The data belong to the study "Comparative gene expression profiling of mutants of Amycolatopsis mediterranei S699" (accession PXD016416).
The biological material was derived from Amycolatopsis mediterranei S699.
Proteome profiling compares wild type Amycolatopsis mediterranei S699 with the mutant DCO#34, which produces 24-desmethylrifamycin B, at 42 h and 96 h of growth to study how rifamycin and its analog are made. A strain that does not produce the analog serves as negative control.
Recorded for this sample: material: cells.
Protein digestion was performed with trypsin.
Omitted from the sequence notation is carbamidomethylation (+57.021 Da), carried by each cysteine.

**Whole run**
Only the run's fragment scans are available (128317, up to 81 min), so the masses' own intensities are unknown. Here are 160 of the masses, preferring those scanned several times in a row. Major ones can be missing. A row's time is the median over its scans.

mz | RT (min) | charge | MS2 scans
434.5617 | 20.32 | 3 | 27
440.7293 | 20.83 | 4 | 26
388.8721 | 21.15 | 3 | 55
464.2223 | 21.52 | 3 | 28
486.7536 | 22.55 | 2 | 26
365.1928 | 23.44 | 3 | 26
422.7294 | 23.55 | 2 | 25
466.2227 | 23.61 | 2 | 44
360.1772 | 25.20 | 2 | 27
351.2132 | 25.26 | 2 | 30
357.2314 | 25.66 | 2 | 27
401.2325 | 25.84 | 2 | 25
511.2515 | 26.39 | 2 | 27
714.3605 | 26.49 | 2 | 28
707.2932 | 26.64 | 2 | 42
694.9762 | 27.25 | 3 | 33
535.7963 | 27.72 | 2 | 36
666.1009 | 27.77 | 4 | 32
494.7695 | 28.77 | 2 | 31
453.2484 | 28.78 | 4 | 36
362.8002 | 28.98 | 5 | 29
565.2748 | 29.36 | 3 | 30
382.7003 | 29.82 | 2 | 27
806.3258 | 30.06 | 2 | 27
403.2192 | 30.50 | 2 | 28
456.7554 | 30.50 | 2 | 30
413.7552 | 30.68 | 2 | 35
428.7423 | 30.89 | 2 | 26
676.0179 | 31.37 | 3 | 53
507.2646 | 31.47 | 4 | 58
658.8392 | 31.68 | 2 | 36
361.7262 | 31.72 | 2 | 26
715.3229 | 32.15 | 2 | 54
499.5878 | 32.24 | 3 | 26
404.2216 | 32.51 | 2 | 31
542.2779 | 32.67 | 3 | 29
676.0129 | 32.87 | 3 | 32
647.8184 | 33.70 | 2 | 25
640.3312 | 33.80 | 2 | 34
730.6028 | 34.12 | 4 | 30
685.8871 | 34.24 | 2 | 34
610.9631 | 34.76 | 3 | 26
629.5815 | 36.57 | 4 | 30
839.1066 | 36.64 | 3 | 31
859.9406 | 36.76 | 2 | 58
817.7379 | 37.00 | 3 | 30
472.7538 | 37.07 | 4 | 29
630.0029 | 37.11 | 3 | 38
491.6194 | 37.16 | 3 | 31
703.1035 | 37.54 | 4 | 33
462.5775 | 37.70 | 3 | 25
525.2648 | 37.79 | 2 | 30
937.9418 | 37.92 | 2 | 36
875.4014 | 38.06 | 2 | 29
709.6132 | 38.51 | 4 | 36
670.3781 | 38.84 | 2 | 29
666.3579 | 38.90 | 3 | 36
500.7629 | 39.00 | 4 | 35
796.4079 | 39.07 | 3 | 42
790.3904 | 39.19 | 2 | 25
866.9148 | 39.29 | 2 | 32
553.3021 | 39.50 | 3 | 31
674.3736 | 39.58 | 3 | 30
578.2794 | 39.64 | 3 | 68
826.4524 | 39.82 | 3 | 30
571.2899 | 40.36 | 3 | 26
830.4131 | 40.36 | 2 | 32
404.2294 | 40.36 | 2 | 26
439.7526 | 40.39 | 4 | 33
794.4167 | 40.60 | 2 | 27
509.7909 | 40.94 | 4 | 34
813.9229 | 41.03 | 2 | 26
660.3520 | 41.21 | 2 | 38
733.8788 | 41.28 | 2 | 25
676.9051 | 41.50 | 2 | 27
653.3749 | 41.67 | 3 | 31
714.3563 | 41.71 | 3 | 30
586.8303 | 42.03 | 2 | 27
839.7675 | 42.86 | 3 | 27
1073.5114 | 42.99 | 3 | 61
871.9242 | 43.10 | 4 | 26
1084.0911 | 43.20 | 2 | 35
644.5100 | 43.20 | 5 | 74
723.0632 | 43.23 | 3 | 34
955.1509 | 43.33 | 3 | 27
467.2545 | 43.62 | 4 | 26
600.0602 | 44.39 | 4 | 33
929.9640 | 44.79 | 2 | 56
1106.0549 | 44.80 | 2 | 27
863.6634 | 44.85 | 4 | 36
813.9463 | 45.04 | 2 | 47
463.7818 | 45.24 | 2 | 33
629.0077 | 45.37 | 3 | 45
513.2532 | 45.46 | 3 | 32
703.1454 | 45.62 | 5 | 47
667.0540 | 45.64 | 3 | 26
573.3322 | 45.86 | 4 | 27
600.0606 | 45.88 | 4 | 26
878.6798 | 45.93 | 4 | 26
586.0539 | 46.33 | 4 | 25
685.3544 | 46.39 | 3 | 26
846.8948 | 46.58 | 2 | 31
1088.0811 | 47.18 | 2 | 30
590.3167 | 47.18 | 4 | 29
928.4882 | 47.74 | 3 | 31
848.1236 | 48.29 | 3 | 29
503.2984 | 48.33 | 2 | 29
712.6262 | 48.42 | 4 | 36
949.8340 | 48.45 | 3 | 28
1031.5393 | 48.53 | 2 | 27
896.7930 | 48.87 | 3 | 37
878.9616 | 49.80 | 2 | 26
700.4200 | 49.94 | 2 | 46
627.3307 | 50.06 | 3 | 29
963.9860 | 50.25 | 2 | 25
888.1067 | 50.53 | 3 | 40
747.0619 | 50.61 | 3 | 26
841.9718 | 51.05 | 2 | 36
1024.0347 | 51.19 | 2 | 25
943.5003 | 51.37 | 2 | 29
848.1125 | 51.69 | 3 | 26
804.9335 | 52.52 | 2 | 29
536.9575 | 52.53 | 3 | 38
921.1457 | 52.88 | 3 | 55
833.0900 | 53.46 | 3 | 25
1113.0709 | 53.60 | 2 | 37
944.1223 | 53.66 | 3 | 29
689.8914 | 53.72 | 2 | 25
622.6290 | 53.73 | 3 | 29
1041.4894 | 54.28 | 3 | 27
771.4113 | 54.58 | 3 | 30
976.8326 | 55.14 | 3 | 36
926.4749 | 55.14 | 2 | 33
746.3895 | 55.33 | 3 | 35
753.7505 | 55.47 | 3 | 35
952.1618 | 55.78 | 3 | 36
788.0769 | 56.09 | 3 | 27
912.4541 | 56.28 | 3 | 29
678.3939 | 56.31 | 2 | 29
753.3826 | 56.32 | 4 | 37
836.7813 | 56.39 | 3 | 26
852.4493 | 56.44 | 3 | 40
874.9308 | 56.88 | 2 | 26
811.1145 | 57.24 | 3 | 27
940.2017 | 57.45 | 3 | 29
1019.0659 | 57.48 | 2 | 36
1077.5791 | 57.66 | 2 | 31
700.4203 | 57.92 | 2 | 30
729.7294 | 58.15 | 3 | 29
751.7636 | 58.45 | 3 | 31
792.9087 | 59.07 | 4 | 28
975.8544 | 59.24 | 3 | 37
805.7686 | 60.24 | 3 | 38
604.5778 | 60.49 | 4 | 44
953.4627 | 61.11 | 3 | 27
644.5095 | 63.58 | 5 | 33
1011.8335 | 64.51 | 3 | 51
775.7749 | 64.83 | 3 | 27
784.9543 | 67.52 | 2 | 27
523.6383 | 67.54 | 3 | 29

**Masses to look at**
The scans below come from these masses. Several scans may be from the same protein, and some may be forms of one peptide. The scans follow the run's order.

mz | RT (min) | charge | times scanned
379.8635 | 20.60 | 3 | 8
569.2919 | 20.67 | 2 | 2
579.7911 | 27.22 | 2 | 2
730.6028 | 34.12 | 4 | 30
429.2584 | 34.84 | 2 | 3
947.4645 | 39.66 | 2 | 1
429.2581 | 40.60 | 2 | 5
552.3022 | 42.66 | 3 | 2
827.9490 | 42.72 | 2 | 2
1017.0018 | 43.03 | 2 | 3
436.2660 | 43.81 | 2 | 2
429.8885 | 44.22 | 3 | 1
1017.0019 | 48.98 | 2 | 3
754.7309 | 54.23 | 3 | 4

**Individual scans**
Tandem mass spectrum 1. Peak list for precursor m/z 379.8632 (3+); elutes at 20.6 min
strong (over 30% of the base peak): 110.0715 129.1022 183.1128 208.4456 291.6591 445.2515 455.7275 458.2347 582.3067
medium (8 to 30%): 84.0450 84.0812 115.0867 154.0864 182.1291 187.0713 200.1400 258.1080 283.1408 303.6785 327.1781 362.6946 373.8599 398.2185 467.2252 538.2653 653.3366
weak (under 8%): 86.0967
Peaks accounted for:
445.2515,y4
582.3067,y5 +H
291.6591,y5(2+)
653.3366,y6 +A
327.1781,y6(2+)
362.6946,y7(2+) +A
398.2185,y8(2+) +A
455.7275,y9(2+) +D
283.1408,y5-NH3(2+)
467.2252,b5-H2O
538.2653,b6-H2O
200.1400,a2
373.8599,precursor-H2O(3+)
187.0713,int(DA)
258.1080,int(DAA)
84.0450,immonium Q-NH3
110.0715,immonium H
Hits:
#1 QVDAAAHAQAR (prob. 99%)

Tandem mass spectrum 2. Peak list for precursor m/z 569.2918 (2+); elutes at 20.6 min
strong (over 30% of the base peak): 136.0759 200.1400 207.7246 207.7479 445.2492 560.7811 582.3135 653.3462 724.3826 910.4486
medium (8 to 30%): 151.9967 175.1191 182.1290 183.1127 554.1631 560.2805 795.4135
The same neutral mass as scan 1, at another charge and at about the same time. Recurring here: scan 1's y4, y5 and y6.
Peaks accounted for:
175.1191,y1 +R
445.2492,y4 +AQA
582.3135,y5 +H
653.3462,y6 +A
724.3826,y7 +A
795.4135,y8 +A
910.4486,y9 +D
200.1400,a2
560.2805,precursor-H2O(2+)
560.7811,precursor-NH3(2+)
Hits:
#1 QVDAAAHAQAR (prob. 99%)

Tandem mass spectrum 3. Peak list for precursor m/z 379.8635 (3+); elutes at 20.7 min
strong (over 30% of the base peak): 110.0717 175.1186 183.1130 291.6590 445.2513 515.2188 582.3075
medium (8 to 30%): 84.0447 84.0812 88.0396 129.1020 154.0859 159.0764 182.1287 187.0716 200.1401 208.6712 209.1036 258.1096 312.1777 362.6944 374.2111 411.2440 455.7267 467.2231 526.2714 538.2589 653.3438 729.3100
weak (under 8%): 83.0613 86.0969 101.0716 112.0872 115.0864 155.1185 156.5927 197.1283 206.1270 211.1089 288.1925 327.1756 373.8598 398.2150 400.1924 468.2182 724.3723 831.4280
The same neutral mass as scan 2, in a different charge state and at about the same time. The peaks in common include that scan's y1, y4, y5, y6 and y7.
Peaks accounted for:
175.1186,y1 +R
374.2111,y3 +QA
445.2513,y4 +A
582.3075,y5 +H
291.6590,y5(2+)
653.3438,y6 +A
327.1756,y6(2+)
724.3723,y7 +A
362.6944,y7(2+)
398.2150,y8(2+) +A
455.7267,y9(2+) +D
211.1089,b2-NH3
467.2231,b5-H2O
538.2589,b6-H2O
101.0716,a1
200.1401,a2
373.8598,precursor-H2O(3+)
159.0764,int(DA-CO)
187.0716,int(DA)
209.1036,int(AH)
258.1096,int(DAA)
84.0447,immonium Q-NH3
88.0396,immonium D
110.0717,immonium H
112.0872,immonium R-NH3
Hits:
#1 QVDAAAHAQAR (prob. 99%)
Likely interfering peptide: RQDDVDVHR (3+), giving y2 312.1777, b3 400.1924, y3 411.2440, b4 515.2188, y4 526.2714, b6 729.3100

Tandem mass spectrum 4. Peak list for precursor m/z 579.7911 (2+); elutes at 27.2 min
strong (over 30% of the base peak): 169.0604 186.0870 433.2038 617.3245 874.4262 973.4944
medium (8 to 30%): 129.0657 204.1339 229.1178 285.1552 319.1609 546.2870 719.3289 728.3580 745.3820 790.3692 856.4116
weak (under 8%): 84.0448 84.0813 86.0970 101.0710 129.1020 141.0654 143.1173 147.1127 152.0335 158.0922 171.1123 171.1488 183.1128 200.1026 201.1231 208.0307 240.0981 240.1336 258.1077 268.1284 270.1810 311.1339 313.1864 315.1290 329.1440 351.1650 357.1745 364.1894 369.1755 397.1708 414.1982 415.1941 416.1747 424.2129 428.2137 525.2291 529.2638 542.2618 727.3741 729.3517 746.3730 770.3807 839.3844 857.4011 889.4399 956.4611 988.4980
Peaks accounted for:
147.1127,y1 +K
204.1339,y2 +G
319.1609,y3 +D
433.2038,y4 +N
546.2870,y5 +I
617.3245,y6 +A
745.3820,y7 +Q
874.4262,y8 +E
973.4944,y9 +V
186.0870,b2 +GQ
285.1552,b3 +V
414.1982,b4 +E
542.2618,b5 +Q
129.1020,y1-H2O
415.1941,y4-H2O
416.1747,y4-NH3
529.2638,y5-NH3
727.3741,y7-H2O
728.3580,y7-NH3
364.1894,y7-H2O(2+)
856.4116,y8-H2O
857.4011,y8-NH3
956.4611,y9-NH3
169.0604,b2-NH3
268.1284,b3-NH3
397.1708,b4-NH3
525.2291,b5-NH3
158.0922,a2
200.1026,int(QA)
201.1231,int(VE-CO)
229.1178,int(VE)
240.0981,int(EQ-H2O)
258.1077,int(EQ)
311.1339,int(EQA-H2O)
313.1864,int(QAI)
329.1440,int(EQA)
357.1745,int(QVE)
428.2137,int(VEQA)
84.0448,immonium E-H2O
84.0813,immonium K-NH3
86.0970,immonium L/I
101.0710,immonium Q
Hits:
#1 GQVEQAINDGK (prob. 99%)
Likely interfering peptide: AVVVAGSAEEAR (2+), giving b2 171.1123, b3 270.1810, y7 719.3289, y8 790.3692, y9 889.4399, y10 988.4980

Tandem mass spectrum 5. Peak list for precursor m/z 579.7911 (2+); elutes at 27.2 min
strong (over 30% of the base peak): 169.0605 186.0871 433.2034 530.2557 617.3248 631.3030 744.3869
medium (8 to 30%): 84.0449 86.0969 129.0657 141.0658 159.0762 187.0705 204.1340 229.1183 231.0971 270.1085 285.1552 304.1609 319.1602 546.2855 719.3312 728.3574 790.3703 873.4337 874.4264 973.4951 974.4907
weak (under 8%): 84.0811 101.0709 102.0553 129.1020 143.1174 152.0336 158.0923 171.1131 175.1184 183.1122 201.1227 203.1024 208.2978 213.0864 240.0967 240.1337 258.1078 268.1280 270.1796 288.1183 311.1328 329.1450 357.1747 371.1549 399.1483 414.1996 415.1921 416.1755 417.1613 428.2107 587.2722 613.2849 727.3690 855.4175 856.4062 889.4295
The same precursor as scan 4 and at about the same time. The peaks in common include that scan's b4, y2, y3, y4, y5, y6, y8 and y9.
Peaks accounted for:
204.1340,y2 +GK
319.1602,y3 +D
433.2034,y4 +N
546.2855,y5 +I
617.3248,y6 +A
874.4264,y8 +EQ
973.4951,y9 +V
186.0871,b2 +GQ
285.1552,b3 +V
414.1996,b4 +E
129.1020,y1-H2O
415.1921,y4-H2O
416.1755,y4-NH3
727.3690,y7-H2O
728.3574,y7-NH3
169.0605,b2-NH3
268.1280,b3-NH3
158.0923,a2
201.1227,int(VE-CO)
229.1183,int(VE)
240.0967,int(EQ-H2O)
258.1078,int(EQ)
311.1328,int(EQA-H2O)
329.1450,int(EQA)
357.1747,int(QVE)
428.2107,int(VEQA)
84.0449,immonium E-H2O
84.0811,immonium K-NH3
86.0969,immonium L/I
101.0709,immonium Q
102.0553,immonium E
Hits:
#1 GQVEQAINDGK (prob. 99%)
Likely interfering peptide: GETELTPEER (2+), giving y1 175.1184, b2 187.0705, b3 288.1183, y2 304.1609, b4 417.1613, y4 530.2557, y5 631.3030, y6 744.3869, y7 873.4337

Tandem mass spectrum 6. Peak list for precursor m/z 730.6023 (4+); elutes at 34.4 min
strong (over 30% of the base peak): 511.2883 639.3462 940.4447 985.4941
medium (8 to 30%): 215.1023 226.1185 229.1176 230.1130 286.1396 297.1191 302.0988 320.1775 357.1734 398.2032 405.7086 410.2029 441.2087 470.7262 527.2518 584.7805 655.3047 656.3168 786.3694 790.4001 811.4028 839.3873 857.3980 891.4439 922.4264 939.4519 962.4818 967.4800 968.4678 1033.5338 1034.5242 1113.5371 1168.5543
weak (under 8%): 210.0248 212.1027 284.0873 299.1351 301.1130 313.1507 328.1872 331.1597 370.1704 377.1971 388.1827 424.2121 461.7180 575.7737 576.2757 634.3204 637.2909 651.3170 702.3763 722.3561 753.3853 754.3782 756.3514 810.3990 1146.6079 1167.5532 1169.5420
Peaks accounted for: none
Hits: unidentified

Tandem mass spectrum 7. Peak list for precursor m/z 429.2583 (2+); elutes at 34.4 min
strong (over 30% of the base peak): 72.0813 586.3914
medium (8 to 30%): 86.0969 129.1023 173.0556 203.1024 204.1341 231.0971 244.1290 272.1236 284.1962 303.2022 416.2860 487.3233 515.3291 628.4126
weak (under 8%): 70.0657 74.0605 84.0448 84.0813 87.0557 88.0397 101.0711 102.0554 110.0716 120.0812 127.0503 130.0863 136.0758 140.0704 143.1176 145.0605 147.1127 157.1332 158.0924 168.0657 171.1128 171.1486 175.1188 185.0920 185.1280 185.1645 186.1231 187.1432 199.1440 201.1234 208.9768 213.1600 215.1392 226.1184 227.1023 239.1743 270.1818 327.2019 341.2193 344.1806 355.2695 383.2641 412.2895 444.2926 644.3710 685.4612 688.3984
Peaks accounted for:
147.1127,y1 +K
204.1341,y2 +G
303.2022,y3 +V
416.2860,y4 +I
487.3233,y5 +A
586.3914,y6 +V
685.4612,y7 +V
173.0556,b2 +DG
272.1236,b3 +V
129.1023,y1-H2O
130.0863,y1-NH3
186.1231,y2-H2O
88.0397,a1
145.0605,a2
244.1290,a3
143.1176,int(VA-CO)
157.1332,int(AI-CO)
171.1128,int(VA)
171.1486,int(VV-CO)
185.1280,int(AI)
185.1645,int(IV-CO)
199.1440,int(VV)
213.1600,int(IV)
270.1818,int(VVA)
284.1962,int(VAI)
327.2019,int(GVVA)
341.2193,int(AIVG)
383.2641,int(VVAI)
72.0813,immonium V
84.0813,immonium K-NH3
86.0969,immonium L/I
Hits:
#1 DGVVAIVGK (prob. 99%)
Likely interfering peptide: TELAGIVR (2+), giving y1 175.1188, b2 231.0971, b3 344.1806, y4 444.2926, y5 515.3291, y6 628.4126

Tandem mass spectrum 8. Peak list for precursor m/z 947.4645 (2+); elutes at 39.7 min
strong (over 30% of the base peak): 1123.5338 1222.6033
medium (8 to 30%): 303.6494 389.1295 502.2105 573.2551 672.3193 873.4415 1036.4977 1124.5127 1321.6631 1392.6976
Peaks accounted for:
873.4415,y9
1036.4977,y10 +Y
1123.5338,y11 +S
1222.6033,y12 +V
1321.6631,y13 +V
1392.6976,y14 +A
389.1295,b4
502.2105,b5 +I
573.2551,b6 +A
672.3193,b7 +V
Hits:
#1 SGEDIAVVSYTSGTTGPPR (prob. 90%)

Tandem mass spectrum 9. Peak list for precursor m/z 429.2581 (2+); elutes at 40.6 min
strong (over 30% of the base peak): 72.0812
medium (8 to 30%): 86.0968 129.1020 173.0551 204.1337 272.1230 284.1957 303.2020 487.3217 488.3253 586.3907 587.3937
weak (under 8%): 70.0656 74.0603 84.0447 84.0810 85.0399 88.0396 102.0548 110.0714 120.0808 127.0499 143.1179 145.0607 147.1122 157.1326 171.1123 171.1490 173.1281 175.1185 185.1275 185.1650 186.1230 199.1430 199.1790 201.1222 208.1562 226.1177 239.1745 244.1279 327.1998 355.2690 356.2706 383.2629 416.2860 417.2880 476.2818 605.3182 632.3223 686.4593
Same precursor as scan 7, but 6 min later. Recurring here: that scan's b2, b3, y1, y2, y3, y4, y5 and y6.
Peaks accounted for:
147.1122,y1 +K
204.1337,y2 +G
303.2020,y3 +V
416.2860,y4 +I
487.3217,y5 +A
586.3907,y6 +V
173.0551,b2 +DG
272.1230,b3 +V
129.1020,y1-H2O
186.1230,y2-H2O
88.0396,a1
145.0607,a2
244.1279,a3
143.1179,int(VA-CO)
157.1326,int(AI-CO)
171.1123,int(VA)
171.1490,int(VV-CO)
185.1275,int(AI)
199.1430,int(VV)
284.1957,int(VAI)
327.1998,int(GVVA)
383.2629,int(VVAI)
72.0812,immonium V
84.0810,immonium K-NH3
86.0968,immonium L/I
Hits:
#1 DGVVAIVGK (prob. 99%)

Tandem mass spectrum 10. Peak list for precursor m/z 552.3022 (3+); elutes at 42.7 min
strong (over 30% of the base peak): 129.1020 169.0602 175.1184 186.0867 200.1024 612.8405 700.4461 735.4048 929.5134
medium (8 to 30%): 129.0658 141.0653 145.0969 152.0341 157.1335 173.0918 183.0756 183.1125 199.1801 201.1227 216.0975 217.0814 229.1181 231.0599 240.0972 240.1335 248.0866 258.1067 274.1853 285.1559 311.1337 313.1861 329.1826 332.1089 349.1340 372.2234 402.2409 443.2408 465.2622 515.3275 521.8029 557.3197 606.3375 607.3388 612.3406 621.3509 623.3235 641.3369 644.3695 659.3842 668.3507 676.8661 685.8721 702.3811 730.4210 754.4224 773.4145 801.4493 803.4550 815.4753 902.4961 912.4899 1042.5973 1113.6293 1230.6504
Relative to scan 4, the neutral mass is about 496.32 Da heavier. Shared peaks include scan 4's b2 and b3. Moved by the same mass: that scan's y2 to 700.4461 (y6 here), y3 to 815.4753 (y7 here), y4 to 929.5134 (y8 here), y5 to 1042.5973 (y9 here), y6 to 1113.6293 (y10 here).
Peaks accounted for:
175.1184,y1 +R
274.1853,y2 +V
402.2409,y3 +Q
515.3275,y4 +L
700.4461,y6 +GK
815.4753,y7 +D
929.5134,y8 +N
465.2622,y8(2+)
1042.5973,y9 +I
521.8029,y9(2+)
1113.6293,y10 +A
557.3197,y10(2+)
621.3509,y11(2+) +Q
685.8721,y12(2+) +E
735.4048,y13(2+) +V
186.0867,b2 +GQ
285.1559,b3 +V
912.4899,y8-NH3
612.3406,y11-H2O(2+)
612.8405,y11-NH3(2+)
676.8661,y12-H2O(2+)
169.0602,b2-NH3
201.1227,int(VE-CO)
229.1181,int(VE)
240.0972,int(EQ-H2O)
258.1067,int(EQ)
Hits:
#1 GQVEQAINDGKLQVR (prob. 99%)
Likely interfering peptide: AQIISGAITVSDKPQK (3+), giving b2 200.1024, b3 313.1861, y3 372.2234, y6 702.3811, y7 801.4493, y8 902.4961

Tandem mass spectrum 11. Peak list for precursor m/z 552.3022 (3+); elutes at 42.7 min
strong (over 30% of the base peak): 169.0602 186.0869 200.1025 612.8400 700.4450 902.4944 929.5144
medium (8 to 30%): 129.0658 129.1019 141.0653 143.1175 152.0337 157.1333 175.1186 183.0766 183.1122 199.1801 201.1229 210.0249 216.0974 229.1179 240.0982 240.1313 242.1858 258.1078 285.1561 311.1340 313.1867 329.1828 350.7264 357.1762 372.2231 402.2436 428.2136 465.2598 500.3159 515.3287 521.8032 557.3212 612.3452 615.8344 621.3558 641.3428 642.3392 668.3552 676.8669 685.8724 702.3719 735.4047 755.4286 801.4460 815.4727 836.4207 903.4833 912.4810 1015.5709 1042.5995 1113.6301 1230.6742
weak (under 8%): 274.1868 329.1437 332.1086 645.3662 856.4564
The same precursor as scan 10 and at about the same time. Shared peaks include scan 10's y8(2+), y9, y9(2+), y10, y10(2+), y11(2+), y12(2+) and y13(2+).
Peaks accounted for:
175.1186,y1 +R
274.1868,y2 +V
402.2436,y3 +Q
515.3287,y4 +L
700.4450,y6 +GK
350.7264,y6(2+)
815.4727,y7 +D
929.5144,y8 +N
465.2598,y8(2+)
1042.5995,y9 +I
521.8032,y9(2+)
1113.6301,y10 +A
557.3212,y10(2+)
621.3558,y11(2+) +Q
685.8724,y12(2+) +E
735.4047,y13(2+) +V
186.0869,b2 +GQ
285.1561,b3 +V
912.4810,y8-NH3
612.3452,y11-H2O(2+)
612.8400,y11-NH3(2+)
676.8669,y12-H2O(2+)
169.0602,b2-NH3
201.1229,int(VE-CO)
229.1179,int(VE)
240.0982,int(EQ-H2O)
242.1858,int(KL)
258.1078,int(EQ)
311.1340,int(EQA-H2O)
329.1437,int(EQA)
357.1762,int(QVE)
428.2136,int(VEQA)
Hits:
#1 GQVEQAINDGKLQVR (prob. 99%)
Likely interfering peptide: AQIISGAITVSDKPQK (3+), giving b2 200.1025, b3 313.1867, y3 372.2231, y4 500.3159, y6 702.3719, y7 801.4460, y8 902.4944, y9 1015.5709, y12 1230.6742

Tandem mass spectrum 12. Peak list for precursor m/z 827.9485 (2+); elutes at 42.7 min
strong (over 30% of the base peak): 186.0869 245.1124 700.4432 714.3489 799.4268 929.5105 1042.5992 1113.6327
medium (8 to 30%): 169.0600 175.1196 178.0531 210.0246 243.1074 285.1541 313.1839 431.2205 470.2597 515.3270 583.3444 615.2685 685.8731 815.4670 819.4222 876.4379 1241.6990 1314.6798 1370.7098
Same neutral mass as scan 10, in a different charge state and at about the same time. Recurring here: scan 10's y1, y4, y6, y7, y8, y9, y10 and y12(2+).
Peaks accounted for:
175.1196,y1 +R
515.3270,y4 +LQV
700.4432,y6 +GK
815.4670,y7 +D
929.5105,y8 +N
1042.5992,y9 +I
1113.6327,y10 +A
1241.6990,y11 +Q
685.8731,y12(2+) +E
799.4268,y14(2+) +QV
186.0869,b2 +GQ
285.1541,b3 +V
169.0600,b2-NH3
819.4222,precursor-NH3(2+)
313.1839,int(QAI)
Hits:
#1 GQVEQAINDGKLQVR (prob. 99%)

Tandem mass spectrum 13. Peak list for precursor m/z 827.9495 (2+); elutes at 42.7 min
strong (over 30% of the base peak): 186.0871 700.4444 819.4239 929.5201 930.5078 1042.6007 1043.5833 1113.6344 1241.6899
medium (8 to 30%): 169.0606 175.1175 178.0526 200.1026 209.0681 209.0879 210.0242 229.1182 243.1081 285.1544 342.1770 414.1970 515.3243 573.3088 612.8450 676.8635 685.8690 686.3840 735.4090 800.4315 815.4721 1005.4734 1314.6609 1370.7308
The same neutral mass as scan 10, at another charge and at about the same time. The peaks in common include that scan's y4, y6, y7, y8, y9, y10, y12(2+) and y13(2+).
Peaks accounted for:
175.1175,y1 +R
515.3243,y4 +LQV
700.4444,y6 +GK
815.4721,y7 +D
929.5201,y8 +N
1042.6007,y9 +I
1113.6344,y10 +A
1241.6899,y11 +Q
1370.7308,y12 +E
685.8690,y12(2+)
735.4090,y13(2+) +V
186.0871,b2 +GQ
285.1544,b3 +V
414.1970,b4 +E
612.8450,y11-NH3(2+)
676.8635,y12-H2O(2+)
169.0606,b2-NH3
819.4239,precursor-NH3(2+)
200.1026,int(QA)
229.1182,int(VE)
Hits:
#1 GQVEQAINDGKLQVR (prob. 99%)

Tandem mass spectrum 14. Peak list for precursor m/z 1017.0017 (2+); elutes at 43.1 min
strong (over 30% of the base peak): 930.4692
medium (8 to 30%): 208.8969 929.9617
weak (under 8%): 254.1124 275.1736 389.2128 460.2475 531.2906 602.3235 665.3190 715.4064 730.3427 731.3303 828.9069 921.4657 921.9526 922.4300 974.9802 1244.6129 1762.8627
Peaks accounted for:
275.1736,y3 +AGK
389.2128,y4 +N
460.2475,y5 +A
531.2906,y6 +A
602.3235,y7 +A
715.4064,y8 +L
1244.6129,y14
929.9617,y20(2+)
921.4657,y20-NH3(2+)
254.1124,b3-H2O
Hits:
#1 SSPPGYSLDSANAALAAANAGK (prob. 90%)

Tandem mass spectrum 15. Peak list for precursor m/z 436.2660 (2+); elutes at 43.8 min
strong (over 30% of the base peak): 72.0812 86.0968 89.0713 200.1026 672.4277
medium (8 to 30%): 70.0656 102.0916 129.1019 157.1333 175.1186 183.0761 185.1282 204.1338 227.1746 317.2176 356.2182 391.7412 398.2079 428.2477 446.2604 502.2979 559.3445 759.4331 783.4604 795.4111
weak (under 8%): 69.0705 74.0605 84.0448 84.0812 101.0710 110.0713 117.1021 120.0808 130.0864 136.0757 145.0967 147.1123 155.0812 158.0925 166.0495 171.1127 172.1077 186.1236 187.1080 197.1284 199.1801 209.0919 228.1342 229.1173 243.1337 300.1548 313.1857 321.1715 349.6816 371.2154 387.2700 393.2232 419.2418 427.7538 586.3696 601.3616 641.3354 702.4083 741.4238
Peaks accounted for:
147.1123,y1 +K
204.1338,y2 +G
317.2176,y3 +L
446.2604,y4 +E
559.3445,y5 +I
672.4277,y6 +L
200.1026,b2 +AQ
313.1857,b3 +L
129.1019,y1-H2O
130.0864,y1-NH3
186.1236,y2-H2O
187.1080,y2-NH3
428.2477,y4-H2O
783.4604,y7-NH3
391.7412,y7-H2O(2+)
183.0761,b2-NH3
172.1077,a2
427.7538,precursor-NH3(2+)
171.1127,int(LG)
199.1801,int(LI-CO)
227.1746,int(LI)
243.1337,int(IE)
300.1548,int(ELG)
356.2182,int(LIE)
84.0448,immonium E-H2O
84.0812,immonium K-NH3
86.0968,immonium L/I
101.0710,immonium Q
Hits:
#1 AQLIELGK (prob. 99%)

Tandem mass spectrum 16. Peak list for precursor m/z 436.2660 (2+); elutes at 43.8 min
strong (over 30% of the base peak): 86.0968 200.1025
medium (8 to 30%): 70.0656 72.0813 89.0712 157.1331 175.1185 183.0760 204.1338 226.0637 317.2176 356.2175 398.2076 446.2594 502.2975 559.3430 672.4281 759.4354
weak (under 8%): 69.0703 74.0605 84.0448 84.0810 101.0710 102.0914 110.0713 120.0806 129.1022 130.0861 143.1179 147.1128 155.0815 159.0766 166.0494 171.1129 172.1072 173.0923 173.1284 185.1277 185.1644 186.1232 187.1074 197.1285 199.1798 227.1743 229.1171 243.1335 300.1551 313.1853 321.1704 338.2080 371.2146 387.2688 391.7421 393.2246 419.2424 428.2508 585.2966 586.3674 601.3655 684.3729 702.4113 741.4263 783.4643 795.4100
Same precursor as scan 15 and at about the same time. The peaks in common include scan 15's b2, b3, y1, y2, y3, y4, y5 and y6.
Peaks accounted for:
147.1128,y1 +K
204.1338,y2 +G
317.2176,y3 +L
446.2594,y4 +E
559.3430,y5 +I
672.4281,y6 +L
200.1025,b2 +AQ
313.1853,b3 +L
129.1022,y1-H2O
130.0861,y1-NH3
186.1232,y2-H2O
187.1074,y2-NH3
428.2508,y4-H2O
783.4643,y7-NH3
391.7421,y7-H2O(2+)
183.0760,b2-NH3
172.1072,a2
143.1179,int(LG-CO)
171.1129,int(LG)
199.1798,int(LI-CO)
227.1743,int(LI)
243.1335,int(IE)
300.1551,int(ELG)
338.2080,int(LIE-H2O)
356.2175,int(LIE)
84.0448,immonium E-H2O
84.0810,immonium K-NH3
86.0968,immonium L/I
101.0710,immonium Q
Hits:
#1 AQLIELGK (prob. 99%)

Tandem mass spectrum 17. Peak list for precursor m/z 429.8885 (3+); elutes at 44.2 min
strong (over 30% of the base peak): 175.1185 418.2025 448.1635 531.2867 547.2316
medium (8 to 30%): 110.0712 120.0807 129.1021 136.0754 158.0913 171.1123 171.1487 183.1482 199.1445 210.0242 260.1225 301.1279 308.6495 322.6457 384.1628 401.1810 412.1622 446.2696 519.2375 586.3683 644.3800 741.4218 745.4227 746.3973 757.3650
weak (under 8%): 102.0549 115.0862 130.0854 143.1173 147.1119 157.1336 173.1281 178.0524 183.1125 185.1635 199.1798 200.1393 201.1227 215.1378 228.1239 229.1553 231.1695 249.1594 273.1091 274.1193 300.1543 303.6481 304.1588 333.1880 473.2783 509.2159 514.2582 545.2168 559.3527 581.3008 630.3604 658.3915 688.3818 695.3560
Peaks accounted for:
175.1185,y1 +R
304.1588,y2 +E
418.2025,y3 +N
531.2867,y4 +L
741.4218,y6 +PL
301.1279,b2 +YH
448.1635,b3 +M[+15.9949]
547.2316,b4 +V
274.1193,b4(2+)
322.6457,b5(2+) +P
757.3650,b6 +L
158.0913,y1-NH3
401.1810,y3-NH3
514.2582,y4-NH3
384.1628,b3-CH4SO
519.2375,a4
102.0549,immonium E
110.0712,immonium H
136.0754,immonium Y
Hits:
#1 YHM[+15.9949]VPLLNER (prob. 99%)

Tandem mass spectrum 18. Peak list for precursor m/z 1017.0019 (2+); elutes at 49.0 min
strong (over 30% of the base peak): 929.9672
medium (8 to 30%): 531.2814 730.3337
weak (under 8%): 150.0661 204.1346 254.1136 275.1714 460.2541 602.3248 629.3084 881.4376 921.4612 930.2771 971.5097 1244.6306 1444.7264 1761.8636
The same precursor as scan 14, but 6 min later. Shared peaks include scan 14's y3, y5, y6, y7, y14 and y20(2+).
Peaks accounted for:
204.1346,y2 +GK
275.1714,y3 +A
460.2541,y5 +AN
531.2814,y6 +A
602.3248,y7 +A
971.5097,y11
1244.6306,y14 +DSA
1444.7264,y16 +SL
1761.8636,y19 +PGY
881.4376,y19(2+)
929.9672,y20(2+) +P
921.4612,y20-NH3(2+)
254.1136,b3-H2O
Hits:
#1 SSPPGYSLDSANAALAAANAGK (prob. 90%)

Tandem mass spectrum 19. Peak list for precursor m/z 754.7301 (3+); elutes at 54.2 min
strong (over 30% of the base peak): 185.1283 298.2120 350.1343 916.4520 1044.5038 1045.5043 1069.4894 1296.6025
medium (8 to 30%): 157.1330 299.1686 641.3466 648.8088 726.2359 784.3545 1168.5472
Peaks accounted for:
784.3545,y6
1069.4894,y9 +EGV
1168.5472,y10 +V
1296.6025,y12 +GA
648.8088,y12(2+)
185.1283,b2 +AL
298.2120,b3 +L
157.1330,a2
299.1686,int(LAN)
Hits:
#1 ALLANLEQIGAVEGVLEHDDR (prob. 90%)

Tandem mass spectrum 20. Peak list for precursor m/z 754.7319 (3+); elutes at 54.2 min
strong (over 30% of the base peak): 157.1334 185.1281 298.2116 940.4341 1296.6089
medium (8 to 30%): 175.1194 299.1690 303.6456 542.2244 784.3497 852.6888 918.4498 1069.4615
Same precursor as scan 19 and at about the same time. Recurring here: that scan's b2, b3, y6 and y12.
Peaks accounted for:
175.1194,y1 +R
542.2244,y4 +HDD
784.3497,y6 +LE
940.4341,y8 +GV
1296.6089,y12
185.1281,b2 +AL
298.2116,b3 +L
157.1334,a2
299.1690,int(LAN)
Hits:
#1 ALLANLEQIGAVEGVLEHDDR (prob. 90%)

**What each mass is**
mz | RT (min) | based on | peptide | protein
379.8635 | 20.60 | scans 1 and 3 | QVDAAAHAQAR | Long-chain acyl-CoA synthetase (A0A9R0U5X2)
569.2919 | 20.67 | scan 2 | QVDAAAHAQAR | Long-chain acyl-CoA synthetase (A0A9R0U5X2)
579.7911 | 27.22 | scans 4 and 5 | GQVEQAINDGK | Integral membrane protein (A0A9R0NSD3)
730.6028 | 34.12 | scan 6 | unlabelled | -
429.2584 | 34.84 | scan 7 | DGVVAIVGK | Integral membrane protein (A0A9R0NSD3)
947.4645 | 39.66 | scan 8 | SGEDIAVVSYTSGTTGPPR | Long-chain acyl-CoA synthetase (A0A9R0U5X2)
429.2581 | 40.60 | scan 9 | DGVVAIVGK | Integral membrane protein (A0A9R0NSD3)
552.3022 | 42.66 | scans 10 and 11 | GQVEQAINDGKLQVR | Integral membrane protein (A0A9R0NSD3)
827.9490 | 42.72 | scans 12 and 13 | GQVEQAINDGKLQVR | Integral membrane protein (A0A9R0NSD3)
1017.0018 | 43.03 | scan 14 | SSPPGYSLDSANAALAAANAGK | Integral membrane protein (A0A9R0NSD3)
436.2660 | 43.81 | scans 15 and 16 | AQLIELGK | Integral membrane protein (A0A9R0NSD3)
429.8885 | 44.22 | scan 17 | YHM[+15.9949]VPLLNER | Integral membrane protein (A0A9R0NSD3)
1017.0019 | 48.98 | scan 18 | SSPPGYSLDSANAALAAANAGK | Integral membrane protein (A0A9R0NSD3)
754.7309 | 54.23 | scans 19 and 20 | ALLANLEQIGAVEGVLEHDDR | Long-chain acyl-CoA synthetase (A0A9R0U5X2)

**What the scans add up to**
- Scans 1, 2, 3, 8, 19 and 20: 3 peptides of Long-chain acyl-CoA synthetase (RAM_02445, A0A9R0U5X2). These scans cover residues 41-51, 146-164 and 172-192 of its 503 residues.
- Scans 4, 5, 7, 9, 10, 11, 12, 13, 14, 15, 16, 17 and 18: 6 peptides of Integral membrane protein (RAM_06530, A0A9R0NSD3). These scans cover residues 66-74, 101-147 and 170-177 of its 248 residues.